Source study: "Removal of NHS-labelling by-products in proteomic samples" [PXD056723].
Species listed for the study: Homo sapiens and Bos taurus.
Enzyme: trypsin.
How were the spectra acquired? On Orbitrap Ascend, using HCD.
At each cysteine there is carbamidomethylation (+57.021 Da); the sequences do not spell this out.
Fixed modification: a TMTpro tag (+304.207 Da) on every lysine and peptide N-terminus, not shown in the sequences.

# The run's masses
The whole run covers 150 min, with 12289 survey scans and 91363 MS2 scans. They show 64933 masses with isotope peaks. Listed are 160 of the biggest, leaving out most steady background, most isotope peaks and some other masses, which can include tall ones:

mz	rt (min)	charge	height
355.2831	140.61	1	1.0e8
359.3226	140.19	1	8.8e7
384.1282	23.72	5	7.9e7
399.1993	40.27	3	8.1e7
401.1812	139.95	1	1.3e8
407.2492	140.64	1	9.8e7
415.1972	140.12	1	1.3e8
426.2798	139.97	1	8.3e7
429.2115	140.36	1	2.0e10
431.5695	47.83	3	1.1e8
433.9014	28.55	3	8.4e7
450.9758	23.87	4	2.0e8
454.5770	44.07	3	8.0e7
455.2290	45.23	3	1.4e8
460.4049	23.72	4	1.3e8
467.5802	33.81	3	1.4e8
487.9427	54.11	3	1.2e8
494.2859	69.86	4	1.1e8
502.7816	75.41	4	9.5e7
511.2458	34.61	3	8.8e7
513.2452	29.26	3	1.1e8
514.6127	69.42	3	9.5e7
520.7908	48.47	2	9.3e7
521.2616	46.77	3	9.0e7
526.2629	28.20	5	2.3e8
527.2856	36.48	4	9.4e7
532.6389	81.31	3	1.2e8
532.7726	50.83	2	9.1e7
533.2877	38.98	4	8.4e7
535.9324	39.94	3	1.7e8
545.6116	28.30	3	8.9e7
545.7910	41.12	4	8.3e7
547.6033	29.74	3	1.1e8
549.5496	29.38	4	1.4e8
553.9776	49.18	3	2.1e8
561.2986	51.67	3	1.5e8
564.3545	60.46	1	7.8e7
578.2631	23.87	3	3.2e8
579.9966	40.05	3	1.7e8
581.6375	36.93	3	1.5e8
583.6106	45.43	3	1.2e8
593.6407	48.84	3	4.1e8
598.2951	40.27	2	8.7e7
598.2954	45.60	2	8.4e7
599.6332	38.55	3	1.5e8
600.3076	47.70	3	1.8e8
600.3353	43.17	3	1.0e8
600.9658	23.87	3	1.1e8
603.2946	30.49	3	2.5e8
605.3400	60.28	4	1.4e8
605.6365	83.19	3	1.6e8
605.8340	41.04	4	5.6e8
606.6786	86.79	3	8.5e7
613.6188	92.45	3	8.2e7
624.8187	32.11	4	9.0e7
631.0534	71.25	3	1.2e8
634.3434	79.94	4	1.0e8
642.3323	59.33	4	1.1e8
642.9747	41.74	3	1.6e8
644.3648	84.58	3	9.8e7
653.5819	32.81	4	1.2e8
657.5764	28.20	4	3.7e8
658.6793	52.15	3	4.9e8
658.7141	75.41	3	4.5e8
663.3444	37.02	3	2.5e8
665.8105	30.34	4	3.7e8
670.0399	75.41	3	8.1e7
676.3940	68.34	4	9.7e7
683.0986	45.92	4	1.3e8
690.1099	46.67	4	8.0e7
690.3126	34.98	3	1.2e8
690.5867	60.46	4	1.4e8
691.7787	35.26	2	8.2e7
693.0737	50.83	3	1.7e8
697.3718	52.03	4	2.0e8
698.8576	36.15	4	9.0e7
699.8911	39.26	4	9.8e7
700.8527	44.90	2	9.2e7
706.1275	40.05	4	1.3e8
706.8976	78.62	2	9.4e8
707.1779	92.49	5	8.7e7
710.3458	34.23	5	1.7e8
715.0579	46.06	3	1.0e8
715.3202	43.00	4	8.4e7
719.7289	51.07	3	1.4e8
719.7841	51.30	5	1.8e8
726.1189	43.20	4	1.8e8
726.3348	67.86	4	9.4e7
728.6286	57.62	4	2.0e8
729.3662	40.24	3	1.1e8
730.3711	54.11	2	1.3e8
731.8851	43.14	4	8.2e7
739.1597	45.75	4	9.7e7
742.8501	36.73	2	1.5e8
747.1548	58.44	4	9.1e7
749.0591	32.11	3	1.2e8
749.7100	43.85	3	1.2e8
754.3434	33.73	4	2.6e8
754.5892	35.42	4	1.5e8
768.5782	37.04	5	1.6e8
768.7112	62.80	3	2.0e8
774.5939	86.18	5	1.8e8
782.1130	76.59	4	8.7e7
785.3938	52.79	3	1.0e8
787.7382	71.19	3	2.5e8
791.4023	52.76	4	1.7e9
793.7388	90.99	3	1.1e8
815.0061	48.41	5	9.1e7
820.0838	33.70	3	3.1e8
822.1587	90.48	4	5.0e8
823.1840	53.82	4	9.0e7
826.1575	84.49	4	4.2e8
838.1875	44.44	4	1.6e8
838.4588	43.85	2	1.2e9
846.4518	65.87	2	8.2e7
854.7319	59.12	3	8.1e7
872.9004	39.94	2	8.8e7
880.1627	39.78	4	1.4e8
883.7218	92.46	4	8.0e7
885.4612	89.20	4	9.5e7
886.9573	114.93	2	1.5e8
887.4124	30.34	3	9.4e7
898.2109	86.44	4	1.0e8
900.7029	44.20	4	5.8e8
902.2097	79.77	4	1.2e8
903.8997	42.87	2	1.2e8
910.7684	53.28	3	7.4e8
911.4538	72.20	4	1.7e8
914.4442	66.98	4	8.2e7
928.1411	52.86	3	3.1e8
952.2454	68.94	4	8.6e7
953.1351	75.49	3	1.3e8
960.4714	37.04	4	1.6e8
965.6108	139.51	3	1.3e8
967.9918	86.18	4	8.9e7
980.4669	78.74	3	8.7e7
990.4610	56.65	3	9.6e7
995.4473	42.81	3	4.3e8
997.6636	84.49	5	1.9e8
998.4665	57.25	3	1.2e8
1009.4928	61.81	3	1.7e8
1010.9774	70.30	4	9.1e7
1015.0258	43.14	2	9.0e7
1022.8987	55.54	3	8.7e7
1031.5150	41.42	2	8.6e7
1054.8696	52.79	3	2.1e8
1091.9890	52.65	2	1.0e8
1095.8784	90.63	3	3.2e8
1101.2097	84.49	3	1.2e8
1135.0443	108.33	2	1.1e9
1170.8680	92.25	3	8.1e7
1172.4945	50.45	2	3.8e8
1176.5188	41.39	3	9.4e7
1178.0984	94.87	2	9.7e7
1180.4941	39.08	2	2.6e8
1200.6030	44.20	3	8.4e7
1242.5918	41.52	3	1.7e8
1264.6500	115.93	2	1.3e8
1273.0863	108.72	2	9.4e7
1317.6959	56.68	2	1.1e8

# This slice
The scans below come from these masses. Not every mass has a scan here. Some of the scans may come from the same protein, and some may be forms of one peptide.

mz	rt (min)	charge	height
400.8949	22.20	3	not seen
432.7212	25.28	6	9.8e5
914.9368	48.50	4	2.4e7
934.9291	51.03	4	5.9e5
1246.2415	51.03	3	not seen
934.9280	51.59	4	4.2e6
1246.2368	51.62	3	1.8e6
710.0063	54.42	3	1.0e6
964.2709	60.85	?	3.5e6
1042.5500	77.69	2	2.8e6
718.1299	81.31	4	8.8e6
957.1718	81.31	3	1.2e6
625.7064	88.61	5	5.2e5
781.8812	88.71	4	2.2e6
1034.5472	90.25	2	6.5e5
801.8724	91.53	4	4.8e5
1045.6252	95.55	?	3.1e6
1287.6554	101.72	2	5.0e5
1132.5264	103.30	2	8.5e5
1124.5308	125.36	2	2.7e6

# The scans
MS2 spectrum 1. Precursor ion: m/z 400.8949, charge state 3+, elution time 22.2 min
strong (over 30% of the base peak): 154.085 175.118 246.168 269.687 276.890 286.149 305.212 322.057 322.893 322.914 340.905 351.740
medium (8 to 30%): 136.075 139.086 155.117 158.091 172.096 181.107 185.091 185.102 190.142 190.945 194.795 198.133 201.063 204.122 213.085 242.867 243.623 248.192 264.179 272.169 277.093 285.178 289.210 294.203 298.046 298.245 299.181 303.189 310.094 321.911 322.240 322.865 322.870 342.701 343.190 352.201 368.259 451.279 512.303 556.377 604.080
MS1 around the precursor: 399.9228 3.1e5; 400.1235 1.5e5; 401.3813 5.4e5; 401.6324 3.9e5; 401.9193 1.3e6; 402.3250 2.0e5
Proposed peptides: not identified

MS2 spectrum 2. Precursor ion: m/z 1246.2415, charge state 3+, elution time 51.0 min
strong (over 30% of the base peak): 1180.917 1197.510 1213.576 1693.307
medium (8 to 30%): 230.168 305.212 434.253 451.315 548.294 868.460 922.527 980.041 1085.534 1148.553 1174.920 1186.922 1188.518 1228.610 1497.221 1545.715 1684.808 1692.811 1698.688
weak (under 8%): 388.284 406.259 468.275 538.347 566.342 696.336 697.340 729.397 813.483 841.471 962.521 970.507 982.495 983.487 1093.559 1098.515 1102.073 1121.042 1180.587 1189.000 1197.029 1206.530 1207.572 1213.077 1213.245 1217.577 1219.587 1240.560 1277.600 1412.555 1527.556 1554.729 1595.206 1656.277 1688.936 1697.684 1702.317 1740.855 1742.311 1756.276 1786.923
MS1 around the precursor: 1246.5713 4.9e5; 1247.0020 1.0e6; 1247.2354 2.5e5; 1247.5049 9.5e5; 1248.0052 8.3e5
Proposed peptides: {"ENPPVEDS[+79.9663]S[+79.9663]DEDDKRNQGNLYDK": "99%"}
Source protein: Dolichyl-diphosphooligosaccharide--protein glycosyltransferase subunit STT3B (STT3B, Q8TCJ2)
Fragment ions:
whole tag	305.212
a1	406.259
b1	434.253
y1	451.315
b2	548.294
y2	566.342
y3	729.397
b5	841.471
y10++	922.527
b6	970.507
y11++	980.041
b7	1085.534
y13-NH3++	1093.559
y13++	1102.073
prec-H3PO4+++	1213.576
prec-NH3+++	1240.560
y16-H3PO4++	1277.600
y21++	1595.206

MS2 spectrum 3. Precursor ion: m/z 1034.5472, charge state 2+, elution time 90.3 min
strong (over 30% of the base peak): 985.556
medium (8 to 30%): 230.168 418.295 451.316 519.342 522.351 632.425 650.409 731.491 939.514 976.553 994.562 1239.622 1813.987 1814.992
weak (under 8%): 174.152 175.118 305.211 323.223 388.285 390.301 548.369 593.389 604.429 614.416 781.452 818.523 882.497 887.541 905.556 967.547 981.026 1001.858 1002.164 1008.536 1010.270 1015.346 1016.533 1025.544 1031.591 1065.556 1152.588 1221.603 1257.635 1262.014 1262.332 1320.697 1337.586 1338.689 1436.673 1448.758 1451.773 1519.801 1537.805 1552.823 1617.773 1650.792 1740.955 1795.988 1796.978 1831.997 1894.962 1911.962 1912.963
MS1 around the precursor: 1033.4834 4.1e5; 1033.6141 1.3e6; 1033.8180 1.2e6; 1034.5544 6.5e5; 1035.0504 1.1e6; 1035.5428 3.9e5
Proposed peptides: {"ITLVSSGS[+79.9663]GTMGAAK": "99%"}
Source protein: Flotillin-1 (FLOT1, O75955)
Fragment ions:
whole tag	305.211
a1	390.301
b1	418.295
y1	451.316
b2	519.342
y2	522.351
y3	593.389
a3	604.429
b3-H2O	614.416
b3	632.425
y4	650.409
b4	731.491
y5	781.452
b5	818.523
y6	882.497
b6-H2O	887.541
b6	905.556
y7	939.514
prec-H3PO4++	985.556
y8-H3PO4	1008.536
prec-H2O++	1025.544
b8-H3PO4	1031.591
y9-H3PO4	1065.556
y10-H3PO4	1152.588
y11-H3PO4	1239.622
b11-H3PO4	1320.697
y11	1337.586
y12-H3PO4	1338.689
y12	1436.673
b13-H3PO4	1448.758
y13-H3PO4	1451.773
b14-H3PO4	1519.801
y14-H3PO4	1552.823
b14	1617.773
y14	1650.792

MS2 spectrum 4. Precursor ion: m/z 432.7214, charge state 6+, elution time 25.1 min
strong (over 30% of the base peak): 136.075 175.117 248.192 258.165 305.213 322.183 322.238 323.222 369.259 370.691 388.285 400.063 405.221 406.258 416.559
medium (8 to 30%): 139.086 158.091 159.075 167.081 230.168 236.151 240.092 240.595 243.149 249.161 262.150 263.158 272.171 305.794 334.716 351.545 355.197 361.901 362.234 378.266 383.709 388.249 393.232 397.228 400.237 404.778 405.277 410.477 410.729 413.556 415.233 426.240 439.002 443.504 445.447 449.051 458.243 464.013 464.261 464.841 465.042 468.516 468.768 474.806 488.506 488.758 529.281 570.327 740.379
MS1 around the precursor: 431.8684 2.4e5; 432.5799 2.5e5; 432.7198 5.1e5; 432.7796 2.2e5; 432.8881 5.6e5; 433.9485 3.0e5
Proposed peptides: no confident match

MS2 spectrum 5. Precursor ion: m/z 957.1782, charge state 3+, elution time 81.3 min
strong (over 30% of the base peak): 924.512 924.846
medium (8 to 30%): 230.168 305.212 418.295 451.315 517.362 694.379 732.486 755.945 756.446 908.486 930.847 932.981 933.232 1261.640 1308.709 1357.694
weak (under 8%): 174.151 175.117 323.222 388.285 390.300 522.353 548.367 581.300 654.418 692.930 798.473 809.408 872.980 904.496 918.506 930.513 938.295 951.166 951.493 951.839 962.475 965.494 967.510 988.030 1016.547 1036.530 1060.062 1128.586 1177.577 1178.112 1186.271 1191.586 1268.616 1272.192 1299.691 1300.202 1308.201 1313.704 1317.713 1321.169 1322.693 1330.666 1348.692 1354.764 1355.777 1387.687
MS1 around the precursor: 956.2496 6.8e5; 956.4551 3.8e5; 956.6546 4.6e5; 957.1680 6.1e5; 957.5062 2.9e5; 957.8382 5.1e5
Proposed peptides: {"LVHSGPGKGS[+79.9663]PQAGVDLSFATR": "99%"}
Source protein: Beta-1-syntrophin (SNTB1, Q13884)
Fragment ions:
y1	175.117
whole tag	305.212
a1	390.300
b1	418.295
b2	517.362
y5	581.300
b3	654.418
b8++	692.930
y6	694.379
b10-H3PO4++	755.945
b10-H3PO4++ isotope	756.446
b5	798.473
y7	809.408
y8	908.486
prec-H3PO4+++	924.512
prec-H3PO4+++ isotope	924.846
prec-H2O+++	951.166
prec-NH3+++	951.493
y9	965.494
y10	1036.530
y12	1261.640
y13-H3PO4	1330.666
y14-H3PO4	1387.687

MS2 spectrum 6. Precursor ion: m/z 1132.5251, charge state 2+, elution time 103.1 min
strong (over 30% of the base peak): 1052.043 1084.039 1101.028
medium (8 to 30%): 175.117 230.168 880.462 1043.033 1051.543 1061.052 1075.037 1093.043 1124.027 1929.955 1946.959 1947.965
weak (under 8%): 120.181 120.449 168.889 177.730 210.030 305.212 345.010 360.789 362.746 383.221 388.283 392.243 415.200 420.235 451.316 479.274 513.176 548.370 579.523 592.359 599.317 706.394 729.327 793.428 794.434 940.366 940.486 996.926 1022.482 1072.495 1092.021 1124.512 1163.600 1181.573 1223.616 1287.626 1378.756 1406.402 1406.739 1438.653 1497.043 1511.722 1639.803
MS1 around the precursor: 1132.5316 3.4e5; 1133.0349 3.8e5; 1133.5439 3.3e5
Proposed peptides: {"SSLNSSPWSGLM[+15.9949]ALGNS[+79.9663]R": "90%"}
Source protein: Dolichyl-diphosphooligosaccharide--protein glycosyltransferase subunit STT3B (STT3B, Q8TCJ2)
Fragment ions:
y1	175.117
whole tag	305.212
b1	392.243
y4-H3PO4	415.200
b2	479.274
y4	513.176
b3	592.359
y6-H3PO4	599.317
b4	706.394
b5	793.428
b6	880.462
prec-NH3++	1124.027
b8	1163.600

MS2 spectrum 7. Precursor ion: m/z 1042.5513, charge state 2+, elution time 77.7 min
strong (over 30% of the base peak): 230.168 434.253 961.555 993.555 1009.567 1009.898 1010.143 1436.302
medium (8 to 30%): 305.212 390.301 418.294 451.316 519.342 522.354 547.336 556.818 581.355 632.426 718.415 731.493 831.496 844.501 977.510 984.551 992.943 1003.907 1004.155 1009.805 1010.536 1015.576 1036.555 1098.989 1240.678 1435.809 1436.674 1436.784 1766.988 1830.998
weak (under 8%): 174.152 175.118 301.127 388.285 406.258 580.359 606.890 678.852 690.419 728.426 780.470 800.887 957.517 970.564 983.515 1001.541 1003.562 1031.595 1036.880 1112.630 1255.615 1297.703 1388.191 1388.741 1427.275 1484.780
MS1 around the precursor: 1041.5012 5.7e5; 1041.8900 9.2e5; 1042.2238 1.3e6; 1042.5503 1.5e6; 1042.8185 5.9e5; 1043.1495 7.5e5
Proposed peptides: {"ITLVS[+79.9663]SGSGTM[+15.9949]GAAK": "45%", "ITLVSS[+79.9663]GSGTM[+15.9949]GAAK": "30%", "ITLVSSGS[+79.9663]GTM[+15.9949]GAAK": "20%", "ITLVSSGSGT[+79.9663]M[+15.9949]GAAK": "5%"}
Source protein: Flotillin-1 (FLOT1, O75955)
Fragment ions (first sequence):
whole tag	305.212
a1	390.301
b1	418.294
y1	451.316
b2	519.342
y2	522.354
b3	632.426
b4	731.493
prec-H3PO4++	993.555
b8-H3PO4	1031.595
y11-H3PO4	1255.615

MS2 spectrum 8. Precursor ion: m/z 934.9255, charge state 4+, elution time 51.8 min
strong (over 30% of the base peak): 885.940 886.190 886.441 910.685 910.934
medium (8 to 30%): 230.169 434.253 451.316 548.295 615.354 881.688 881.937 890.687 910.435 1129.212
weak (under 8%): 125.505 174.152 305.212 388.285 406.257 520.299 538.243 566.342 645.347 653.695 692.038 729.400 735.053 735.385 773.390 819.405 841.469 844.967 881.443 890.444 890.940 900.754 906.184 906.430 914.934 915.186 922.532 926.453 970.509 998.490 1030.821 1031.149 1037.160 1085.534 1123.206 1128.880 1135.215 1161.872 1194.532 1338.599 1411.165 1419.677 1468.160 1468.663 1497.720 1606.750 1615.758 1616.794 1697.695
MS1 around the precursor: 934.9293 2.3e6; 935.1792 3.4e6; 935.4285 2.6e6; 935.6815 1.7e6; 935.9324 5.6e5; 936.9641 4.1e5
The same neutral mass as scan 2, at another charge. The peaks in common include that scan's b2, b5, b6, b7, y1, y2, y3 and y10++.
Proposed peptides: {"ENPPVEDS[+79.9663]S[+79.9663]DEDDKRNQGNLYDK": "98%"}
Source protein: Dolichyl-diphosphooligosaccharide--protein glycosyltransferase subunit STT3B (STT3B, Q8TCJ2)
Fragment ions:
whole tag	305.212
a1	406.257
b1	434.253
y1	451.316
a2	520.299
b2	548.295
y2	566.342
y10+++	615.354
b3	645.347
y11+++	653.695
y12+++	692.038
y3	729.400
y13+++	735.053
y13+++ isotope	735.385
y14+++	773.390
b5	841.469
prec-H3PO4++++	910.435
prec-H3PO4++++ isotope	910.685
prec-H3PO4++++ 2nd isotope	910.934
y10++	922.532
b6	970.509
b7	1085.534

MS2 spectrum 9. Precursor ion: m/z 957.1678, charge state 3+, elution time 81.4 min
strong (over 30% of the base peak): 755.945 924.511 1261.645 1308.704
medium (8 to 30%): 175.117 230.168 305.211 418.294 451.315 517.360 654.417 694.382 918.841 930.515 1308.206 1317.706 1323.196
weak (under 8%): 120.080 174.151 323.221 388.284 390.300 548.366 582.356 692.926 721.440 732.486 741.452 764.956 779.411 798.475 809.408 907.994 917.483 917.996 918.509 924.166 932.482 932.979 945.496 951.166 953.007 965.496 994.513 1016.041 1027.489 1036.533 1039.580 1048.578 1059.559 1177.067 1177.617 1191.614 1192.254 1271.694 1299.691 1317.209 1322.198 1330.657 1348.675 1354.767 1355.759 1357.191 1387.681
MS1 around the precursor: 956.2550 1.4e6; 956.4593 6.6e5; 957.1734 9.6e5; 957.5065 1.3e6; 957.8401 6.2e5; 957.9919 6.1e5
The same precursor as scan 5 and at about the same time. Recurring here: that scan's b5, b8++, y1, y6, y7, y9, y10 and y12.
Proposed peptides: {"LVHSGPGKGS[+79.9663]PQAGVDLSFATR": "99%"}
Source protein: Beta-1-syntrophin (SNTB1, Q13884)
Fragment ions:
immonium F	120.080
y1	175.117
whole tag	305.211
a1	390.300
b1	418.294
b2	517.360
b3	654.417
b8++	692.926
y6	694.382
b9++	721.440
b4	741.452
b10-H3PO4++	755.945
b5	798.475
y7	809.408
b12++	917.483
prec-H3PO4+++	924.511
prec-H2O+++	951.166
b13++	953.007
y9	965.496
y18-H3PO4++	1016.041
y10	1036.533
b16-H3PO4++	1039.580
y19-H3PO4++	1059.559
y20++	1177.067
y21-H3PO4++	1177.617
y12	1261.645
y13-H3PO4	1330.657
y14-H3PO4	1387.681

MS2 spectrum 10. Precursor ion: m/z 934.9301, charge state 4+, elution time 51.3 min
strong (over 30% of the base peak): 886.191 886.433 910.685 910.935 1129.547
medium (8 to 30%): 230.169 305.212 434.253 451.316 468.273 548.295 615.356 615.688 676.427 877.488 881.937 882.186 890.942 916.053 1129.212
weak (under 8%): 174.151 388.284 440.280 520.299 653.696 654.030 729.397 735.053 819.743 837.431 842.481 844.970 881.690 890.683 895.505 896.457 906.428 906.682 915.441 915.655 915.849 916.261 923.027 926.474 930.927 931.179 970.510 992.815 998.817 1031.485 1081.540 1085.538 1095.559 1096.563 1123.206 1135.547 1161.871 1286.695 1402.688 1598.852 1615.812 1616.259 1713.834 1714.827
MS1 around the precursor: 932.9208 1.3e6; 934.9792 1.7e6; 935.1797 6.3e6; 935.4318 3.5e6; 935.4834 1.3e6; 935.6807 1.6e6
Same neutral mass as scan 2, at another charge and at about the same time. Recurring here: that scan's b1, b2, b6, b7, y1 and y3.
Proposed peptides: {"ENPPVEDS[+79.9663]S[+79.9663]DEDDKRNQGNLYDK": "85%"}
Source protein: Dolichyl-diphosphooligosaccharide--protein glycosyltransferase subunit STT3B (STT3B, Q8TCJ2)
Fragment ions:
whole tag	305.212
b1	434.253
y1	451.316
a2	520.299
b2	548.295
y10+++	615.356
y10+++ isotope	615.688
y11+++	653.696
y11+++ isotope	654.030
y3	729.397
y13+++	735.053
y4	842.481
b6	970.510
b7	1085.538

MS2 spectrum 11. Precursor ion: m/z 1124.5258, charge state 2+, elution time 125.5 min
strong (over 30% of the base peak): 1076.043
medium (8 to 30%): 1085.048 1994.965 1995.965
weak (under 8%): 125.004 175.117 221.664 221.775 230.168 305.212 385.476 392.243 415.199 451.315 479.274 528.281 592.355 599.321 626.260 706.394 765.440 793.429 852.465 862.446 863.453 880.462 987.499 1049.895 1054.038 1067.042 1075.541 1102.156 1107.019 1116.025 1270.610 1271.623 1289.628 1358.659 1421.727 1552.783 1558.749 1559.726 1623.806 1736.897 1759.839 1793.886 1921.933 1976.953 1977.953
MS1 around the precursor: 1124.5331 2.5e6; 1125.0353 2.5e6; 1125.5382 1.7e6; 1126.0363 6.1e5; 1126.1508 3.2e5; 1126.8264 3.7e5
Against scan 6, the neutral mass is about 16.00 Da lighter. Shared peaks include scan 6's b1, b2, b3, b4, b5, b6 and y1.
Proposed peptides: {"SSLNSSPWSGLMALGNS[+79.9663]R": "99%"}
Source protein: Dolichyl-diphosphooligosaccharide--protein glycosyltransferase subunit STT3B (STT3B, Q8TCJ2)
Fragment ions:
y1	175.117
whole tag	305.212
b1	392.243
y4-H3PO4	415.199
b2	479.274
y5-H3PO4	528.281
b3	592.355
y6-H3PO4	599.321
y5	626.260
b4	706.394
a5	765.440
b5	793.429
a6	852.465
b6-H2O	862.446
b6-H2O isotope	863.453
b6	880.462
y10-H3PO4	987.499
prec-H3PO4++	1075.541
prec-NH3++	1116.025
b10-H2O	1289.628

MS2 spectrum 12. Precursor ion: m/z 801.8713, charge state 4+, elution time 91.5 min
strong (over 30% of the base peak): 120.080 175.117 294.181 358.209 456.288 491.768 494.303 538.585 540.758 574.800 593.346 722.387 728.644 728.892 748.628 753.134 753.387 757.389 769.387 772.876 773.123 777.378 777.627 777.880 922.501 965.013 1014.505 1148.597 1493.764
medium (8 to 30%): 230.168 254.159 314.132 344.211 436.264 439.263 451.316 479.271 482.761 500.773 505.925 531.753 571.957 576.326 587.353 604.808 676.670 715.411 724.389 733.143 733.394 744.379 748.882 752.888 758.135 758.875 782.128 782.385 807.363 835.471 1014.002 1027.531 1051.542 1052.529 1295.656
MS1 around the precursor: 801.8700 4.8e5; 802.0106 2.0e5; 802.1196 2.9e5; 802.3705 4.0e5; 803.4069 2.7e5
Proposed peptides: {"RGS[+79.9663]QPST[+79.9663]PRLS[+79.9663]PTFPESIEHPLAR": "90%", "RGS[+79.9663]QPS[+79.9663]TPRLS[+79.9663]PTFPESIEHPLAR": "5%"}
Source protein: RNA-binding E3 ubiquitin-protein ligase MEX3C (MEX3C, Q5U5Q3)
Fragment ions (first sequence):
immonium F	120.080
y1	175.117
int PR	254.159
b3-H3PO4++	294.181
int PES	314.132
b4-H3PO4++	358.209
y4-NH3	439.263
y4	456.288
b7-H3PO4++	540.758
y10++	574.800
y5-NH3	576.326
b3-H3PO4	587.353
y5	593.346
b4-H3PO4	715.411
y6	722.387
prec-H3PO4++++	777.378
prec-H3PO4++++ isotope	777.627
prec-H3PO4++++ 2nd isotope	777.880
b11-H3PO4++	807.363
y7	835.471
y8	922.501
y17-H3PO4++	965.013
y17++	1014.002
y17++ isotope	1014.505
y9	1051.542
y10	1148.597
y11	1295.656
y13	1493.764

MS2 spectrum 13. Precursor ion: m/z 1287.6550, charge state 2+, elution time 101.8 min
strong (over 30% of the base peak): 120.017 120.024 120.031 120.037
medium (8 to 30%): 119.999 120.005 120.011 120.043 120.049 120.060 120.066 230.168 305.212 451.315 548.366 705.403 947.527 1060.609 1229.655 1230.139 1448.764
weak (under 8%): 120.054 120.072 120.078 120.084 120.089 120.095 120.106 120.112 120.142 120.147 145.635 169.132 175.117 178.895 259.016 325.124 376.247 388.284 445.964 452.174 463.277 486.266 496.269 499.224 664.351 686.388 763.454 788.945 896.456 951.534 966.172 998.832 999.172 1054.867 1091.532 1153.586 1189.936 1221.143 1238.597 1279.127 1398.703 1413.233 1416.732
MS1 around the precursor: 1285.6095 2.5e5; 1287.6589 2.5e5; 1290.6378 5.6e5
Proposed peptides: {"ASLELELPSS[+79.9663]PDSTGGTPK": "75%", "ASLELELPS[+79.9663]SPDSTGGTPK": "20%"}
Source protein: Teashirt homolog 3 (TSHZ3, Q63HK5)
Fragment ions (first sequence):
whole tag	305.212
b1	376.247
y1	451.315
b2	463.277
y2	548.366
b4	705.403
y5	763.454
b6	947.527
y7	951.534
b7	1060.609
prec-NH3++	1279.127

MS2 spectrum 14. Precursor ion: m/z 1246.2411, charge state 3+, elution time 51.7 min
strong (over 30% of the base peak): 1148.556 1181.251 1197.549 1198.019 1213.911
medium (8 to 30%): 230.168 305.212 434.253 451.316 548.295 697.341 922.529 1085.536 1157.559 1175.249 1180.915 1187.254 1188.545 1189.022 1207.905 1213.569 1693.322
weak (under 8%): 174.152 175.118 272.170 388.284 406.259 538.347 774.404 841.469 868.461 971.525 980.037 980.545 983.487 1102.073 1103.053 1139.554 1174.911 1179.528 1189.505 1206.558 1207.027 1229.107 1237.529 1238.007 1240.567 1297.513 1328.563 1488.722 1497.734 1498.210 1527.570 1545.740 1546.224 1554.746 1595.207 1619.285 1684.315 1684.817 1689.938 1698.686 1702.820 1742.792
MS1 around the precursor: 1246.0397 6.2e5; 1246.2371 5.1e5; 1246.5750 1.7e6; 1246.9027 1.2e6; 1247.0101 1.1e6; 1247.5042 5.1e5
Same precursor as scan 2. The peaks in common include that scan's b2, b5, b7, y1, y10++, y11++, y13++ and y21++.
Proposed peptides: {"ENPPVEDS[+79.9663]S[+79.9663]DEDDKRNQGNLYDK": "90%"}
Source protein: Dolichyl-diphosphooligosaccharide--protein glycosyltransferase subunit STT3B (STT3B, Q8TCJ2)
Fragment ions:
whole tag	305.212
a1	406.259
b1	434.253
y1	451.316
b2	548.295
b5	841.469
y10++	922.529
y11-NH3++	971.525
y11++	980.037
y11++ isotope	980.545
b7	1085.536
y13++	1102.073
prec-H3PO4+++	1213.569
prec-H3PO4+++ isotope	1213.911
prec-NH3+++	1240.567
y21-H3PO4++	1546.224
y21++	1595.207

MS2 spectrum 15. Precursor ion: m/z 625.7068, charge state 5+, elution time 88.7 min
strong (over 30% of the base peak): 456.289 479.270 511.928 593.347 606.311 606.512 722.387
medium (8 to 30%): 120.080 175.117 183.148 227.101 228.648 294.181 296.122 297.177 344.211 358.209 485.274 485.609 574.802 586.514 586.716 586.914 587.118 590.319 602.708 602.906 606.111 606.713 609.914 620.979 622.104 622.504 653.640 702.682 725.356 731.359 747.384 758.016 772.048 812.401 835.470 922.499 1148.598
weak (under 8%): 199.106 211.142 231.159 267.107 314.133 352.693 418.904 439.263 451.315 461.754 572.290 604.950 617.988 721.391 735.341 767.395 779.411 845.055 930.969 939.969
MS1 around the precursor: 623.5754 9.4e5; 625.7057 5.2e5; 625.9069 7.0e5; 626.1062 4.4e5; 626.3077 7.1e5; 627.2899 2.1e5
Against scan 12, this peptide measures about 79.96 Da lighter. Recurring here: that scan's y1, y4, y5, y6, y7, y8, y10 and y10++.
Proposed peptides: {"RGS[+79.9663]QPSTPRLS[+79.9663]PTFPESIEHPLAR": "55%", "RGS[+79.9663]QPST[+79.9663]PRLSPTFPESIEHPLAR": "20%", "RGS[+79.9663]QPS[+79.9663]TPRLSPTFPESIEHPLAR": "15%"}
Source protein: RNA-binding E3 ubiquitin-protein ligase MEX3C (MEX3C, Q5U5Q3)
Fragment ions (first sequence):
immonium F	120.080
y1	175.117
int PL-CO	183.148
int TP	199.106
int PL	211.142
int PE	227.101
y4++	228.648
b1++	231.159
int EH	267.107
b3-H3PO4++	294.181
int PES-H2O	296.122
y5++	297.177
int PES	314.133
y6-H2O++	352.693
b4-H3PO4++	358.209
y4-NH3	439.263
y4	456.289
y8++	461.754
y10++	574.802
y5	593.347
prec-H3PO4^5	606.111
prec-H3PO4^5 isotope	606.311
prec-H3PO4^5 2nd isotope	606.512
prec-H3PO4^5 3rd isotope	606.713
prec-H2O^5	622.104
y6	722.387
y13++	747.384
b11-H3PO4++	767.395
y7	835.470
y8	922.499
b14-H3PO4++	939.969
y10	1148.598

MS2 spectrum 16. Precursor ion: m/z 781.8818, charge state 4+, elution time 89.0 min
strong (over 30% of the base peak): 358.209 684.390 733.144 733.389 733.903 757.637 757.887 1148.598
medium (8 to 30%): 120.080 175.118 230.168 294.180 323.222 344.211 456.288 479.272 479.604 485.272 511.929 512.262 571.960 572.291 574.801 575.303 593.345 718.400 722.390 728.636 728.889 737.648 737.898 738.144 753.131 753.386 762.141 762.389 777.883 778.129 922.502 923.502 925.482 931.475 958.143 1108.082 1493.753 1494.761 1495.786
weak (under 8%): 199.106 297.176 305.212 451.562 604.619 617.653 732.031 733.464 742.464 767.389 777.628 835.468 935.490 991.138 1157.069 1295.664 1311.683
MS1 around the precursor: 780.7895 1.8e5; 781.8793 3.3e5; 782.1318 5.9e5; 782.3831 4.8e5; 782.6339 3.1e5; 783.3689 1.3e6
Compared with scan 12, the neutral mass is about 79.96 Da lighter. Shared peaks include that scan's y5, y6, y7, y8, y10, y10++, y11 and y13.
Proposed peptides: {"RGS[+79.9663]QPSTPRLS[+79.9663]PTFPESIEHPLAR": "60%", "RGS[+79.9663]QPST[+79.9663]PRLSPTFPESIEHPLAR": "15%", "RGS[+79.9663]QPS[+79.9663]TPRLSPTFPESIEHPLAR": "10%"}
Source protein: RNA-binding E3 ubiquitin-protein ligase MEX3C (MEX3C, Q5U5Q3)
Fragment ions (first sequence):
immonium F	120.080
y1	175.118
b3-H3PO4++	294.180
y5++	297.176
whole tag	305.212
b4-H3PO4++	358.209
y4	456.288
y10++	574.801
y10++ isotope	575.303
y5	593.345
y6	722.390
b11-H3PO4++	767.389
prec-NH3++++	777.628
prec-NH3++++ isotope	777.883
prec-NH3++++ 2nd isotope	778.129
y7	835.468
y8	922.502
y10	1148.598
y11	1295.664
y13	1493.753
y13 isotope	1494.761

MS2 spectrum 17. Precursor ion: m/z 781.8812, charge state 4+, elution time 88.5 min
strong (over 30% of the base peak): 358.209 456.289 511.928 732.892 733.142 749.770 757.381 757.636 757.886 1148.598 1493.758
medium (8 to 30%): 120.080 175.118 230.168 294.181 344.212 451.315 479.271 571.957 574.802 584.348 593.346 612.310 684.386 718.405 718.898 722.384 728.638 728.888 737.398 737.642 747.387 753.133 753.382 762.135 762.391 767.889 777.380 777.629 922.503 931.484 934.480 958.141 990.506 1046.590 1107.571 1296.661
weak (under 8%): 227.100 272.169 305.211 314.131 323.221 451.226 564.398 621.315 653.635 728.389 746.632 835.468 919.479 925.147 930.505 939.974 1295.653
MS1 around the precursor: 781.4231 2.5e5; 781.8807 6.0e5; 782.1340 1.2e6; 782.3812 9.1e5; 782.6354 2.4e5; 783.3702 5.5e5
Compared with scan 12, this peptide measures about 79.96 Da lighter. The peaks in common include that scan's y5, y6, y7, y8, y10, y10++, y11 and y13.
Proposed peptides: {"RGS[+79.9663]QPSTPRLS[+79.9663]PTFPESIEHPLAR": "90%", "RGS[+79.9663]QPST[+79.9663]PRLSPTFPESIEHPLAR": "5%"}
Source protein: RNA-binding E3 ubiquitin-protein ligase MEX3C (MEX3C, Q5U5Q3)
Fragment ions (first sequence):
immonium F	120.080
y1	175.118
b3-H3PO4++	294.181
whole tag	305.211
int PES	314.131
b4-H3PO4++	358.209
b9+++	451.226
y4	456.289
y10++	574.802
y5	593.346
y6	722.384
y13++	747.387
prec-H3PO4++++	757.381
prec-H3PO4++++ isotope	757.636
prec-H3PO4++++ 2nd isotope	757.886
prec-H2O++++	777.380
prec-NH3++++	777.629
y7	835.468
y8	922.503
b14-H3PO4++	939.974
y20-H3PO4++	1107.571
y10	1148.598
y11	1295.653
y11 isotope	1296.661
y13	1493.758

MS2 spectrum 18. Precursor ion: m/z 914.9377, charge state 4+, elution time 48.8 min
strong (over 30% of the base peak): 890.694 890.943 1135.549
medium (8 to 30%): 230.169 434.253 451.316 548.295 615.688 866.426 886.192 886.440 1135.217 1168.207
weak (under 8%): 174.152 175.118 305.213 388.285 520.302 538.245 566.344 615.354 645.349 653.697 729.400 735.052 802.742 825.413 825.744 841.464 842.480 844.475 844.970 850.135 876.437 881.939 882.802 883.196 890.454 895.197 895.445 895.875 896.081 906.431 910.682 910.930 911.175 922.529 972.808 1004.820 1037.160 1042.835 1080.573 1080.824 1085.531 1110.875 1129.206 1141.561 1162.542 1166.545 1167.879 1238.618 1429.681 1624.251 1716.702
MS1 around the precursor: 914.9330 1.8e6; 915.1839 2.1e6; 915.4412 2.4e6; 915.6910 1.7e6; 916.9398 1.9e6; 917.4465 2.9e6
Relative to scan 8, the neutral mass is about 79.95 Da lighter. Recurring here: that scan's b7, y1, y2, y3, y10++, y10+++, y11+++ and y13+++.
Proposed peptides: {"ENPPVEDSS[+79.9663]DEDDKRNQGNLYDK": "55%", "ENPPVEDS[+79.9663]SDEDDKRNQGNLYDK": "45%"}
Source protein: Dolichyl-diphosphooligosaccharide--protein glycosyltransferase subunit STT3B (STT3B, Q8TCJ2)
Fragment ions (first sequence):
whole tag	305.213
b1	434.253
y1	451.316
a2	520.302
b2	548.295
y2	566.344
y10+++	615.354
y10+++ isotope	615.688
b3	645.349
y11+++	653.697
y3	729.400
y13+++	735.052
b5	841.464
y4	842.480
prec-H3PO4++++	890.454
prec-NH3++++	910.682
prec-NH3++++ isotope	910.930
prec-NH3++++ 2nd isotope	911.175
y10++	922.529
y21+++	1037.160
b7	1085.531
y8-NH3	1238.618

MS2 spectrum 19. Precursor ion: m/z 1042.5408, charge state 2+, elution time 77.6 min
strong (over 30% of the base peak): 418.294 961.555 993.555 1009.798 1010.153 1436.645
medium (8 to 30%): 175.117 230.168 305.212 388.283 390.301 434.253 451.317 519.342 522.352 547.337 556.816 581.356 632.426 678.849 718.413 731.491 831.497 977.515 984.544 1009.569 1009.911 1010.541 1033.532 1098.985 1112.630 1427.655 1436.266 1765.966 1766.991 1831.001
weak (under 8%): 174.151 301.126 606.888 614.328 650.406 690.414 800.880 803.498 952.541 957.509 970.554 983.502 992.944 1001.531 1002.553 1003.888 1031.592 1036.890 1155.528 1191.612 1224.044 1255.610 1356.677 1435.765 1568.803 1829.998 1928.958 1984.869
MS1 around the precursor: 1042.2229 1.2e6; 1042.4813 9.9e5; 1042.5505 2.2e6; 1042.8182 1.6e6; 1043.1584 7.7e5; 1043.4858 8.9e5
Proposed peptides: {"ITLVS[+79.9663]SGSGTM[+15.9949]GAAK": "50%", "ITLVSS[+79.9663]GSGTM[+15.9949]GAAK": "25%", "ITLVSSGS[+79.9663]GTM[+15.9949]GAAK": "15%"}
Source protein: Flotillin-1 (FLOT1, O75955)
Fragment ions (first sequence):
whole tag	305.212
a1	390.301
b1	418.294
y1	451.317
b2	519.342
y2	522.352
b3	632.426
y4	650.406
b4	731.491
prec-H3PO4++	993.555
prec-CH4SO++	1010.541
b8-H3PO4	1031.592
prec-H2O++	1033.532
y11-H3PO4	1255.610
y14-H3PO4	1568.803

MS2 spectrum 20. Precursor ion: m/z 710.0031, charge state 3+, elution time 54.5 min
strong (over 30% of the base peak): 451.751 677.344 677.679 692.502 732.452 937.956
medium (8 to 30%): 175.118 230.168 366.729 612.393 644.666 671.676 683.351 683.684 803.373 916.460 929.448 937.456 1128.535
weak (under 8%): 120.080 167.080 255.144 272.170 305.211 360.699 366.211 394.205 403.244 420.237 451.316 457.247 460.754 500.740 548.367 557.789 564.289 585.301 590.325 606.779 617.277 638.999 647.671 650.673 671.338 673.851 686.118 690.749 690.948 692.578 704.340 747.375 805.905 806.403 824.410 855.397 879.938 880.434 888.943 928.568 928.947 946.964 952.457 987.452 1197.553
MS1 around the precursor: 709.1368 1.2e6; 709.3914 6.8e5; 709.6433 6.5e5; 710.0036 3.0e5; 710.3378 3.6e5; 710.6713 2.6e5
Proposed peptides: {"DSGRLS[+79.9663]PDLSVCGQPR": "99%"}
Source protein: Serine/threonine-protein kinase haspin (HASPIN, Q8TF76)
Fragment ions:
y1	175.118
y2-NH3	255.144
y2	272.170
whole tag	305.211
b4++	360.699
b1	420.237
b6-H3PO4++	451.751
y4	457.247
b6++	500.740
b8-H3PO4++	557.789
b3	564.289
b8++	606.779
y5	617.277
prec-H3PO4+++	677.344
prec-H3PO4+++ isotope	677.679
y7	803.373
y15-H3PO4++	805.905
b14-H3PO4++	879.938
b14-H3PO4++ isotope	880.434
y8	916.460
y10	1128.535
y11-H3PO4	1197.553

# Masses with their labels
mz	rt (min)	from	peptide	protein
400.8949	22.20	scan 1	unknown	-
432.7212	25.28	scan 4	unknown	-
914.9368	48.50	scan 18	ENPPVEDSS[+79.9663]DEDDKRNQGNLYDK (site uncertain)	STT3B
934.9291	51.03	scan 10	ENPPVEDS[+79.9663]S[+79.9663]DEDDKRNQGNLYDK	STT3B
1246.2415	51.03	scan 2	ENPPVEDS[+79.9663]S[+79.9663]DEDDKRNQGNLYDK	STT3B
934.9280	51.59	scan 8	ENPPVEDS[+79.9663]S[+79.9663]DEDDKRNQGNLYDK	STT3B
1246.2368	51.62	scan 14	ENPPVEDS[+79.9663]S[+79.9663]DEDDKRNQGNLYDK	STT3B
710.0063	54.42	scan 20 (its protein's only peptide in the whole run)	DSGRLS[+79.9663]PDLSVCGQPR	HASPIN (rests on one peptide)
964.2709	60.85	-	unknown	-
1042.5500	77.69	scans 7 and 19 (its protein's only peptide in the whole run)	ITLVS[+79.9663]SGSGTM[+15.9949]GAAK (site uncertain)	FLOT1 (rests on one peptide)
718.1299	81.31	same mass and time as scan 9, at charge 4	LVHSGPGKGS[+79.9663]PQAGVDLSFATR	SNTB1
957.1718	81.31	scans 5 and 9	LVHSGPGKGS[+79.9663]PQAGVDLSFATR	SNTB1
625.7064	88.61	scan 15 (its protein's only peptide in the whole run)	RGS[+79.9663]QPSTPRLS[+79.9663]PTFPESIEHPLAR (site uncertain)	MEX3C (rests on one peptide)
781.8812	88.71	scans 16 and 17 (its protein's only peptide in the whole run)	RGS[+79.9663]QPSTPRLS[+79.9663]PTFPESIEHPLAR (site uncertain)	MEX3C (rests on one peptide)
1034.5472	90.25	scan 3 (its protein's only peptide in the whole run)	ITLVSSGS[+79.9663]GTMGAAK	FLOT1 (rests on one peptide)
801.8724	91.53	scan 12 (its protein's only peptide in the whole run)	RGS[+79.9663]QPST[+79.9663]PRLS[+79.9663]PTFPESIEHPLAR (site uncertain)	MEX3C (rests on one peptide)
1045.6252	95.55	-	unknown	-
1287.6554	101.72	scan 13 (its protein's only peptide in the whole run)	ASLELELPSS[+79.9663]PDSTGGTPK (site uncertain)	TSHZ3 (rests on one peptide)
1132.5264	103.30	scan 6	SSLNSSPWSGLM[+15.9949]ALGNS[+79.9663]R	STT3B
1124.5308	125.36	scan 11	SSLNSSPWSGLMALGNS[+79.9663]R	STT3B

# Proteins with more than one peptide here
- Scans 2, 6, 8, 10, 11, 14 and 18: 2 peptides of Dolichyl-diphosphooligosaccharide--protein glycosyltransferase subunit STT3B (STT3B, Q8TCJ2). These scans cover residues 13-30 and 491-513 of its 826 residues.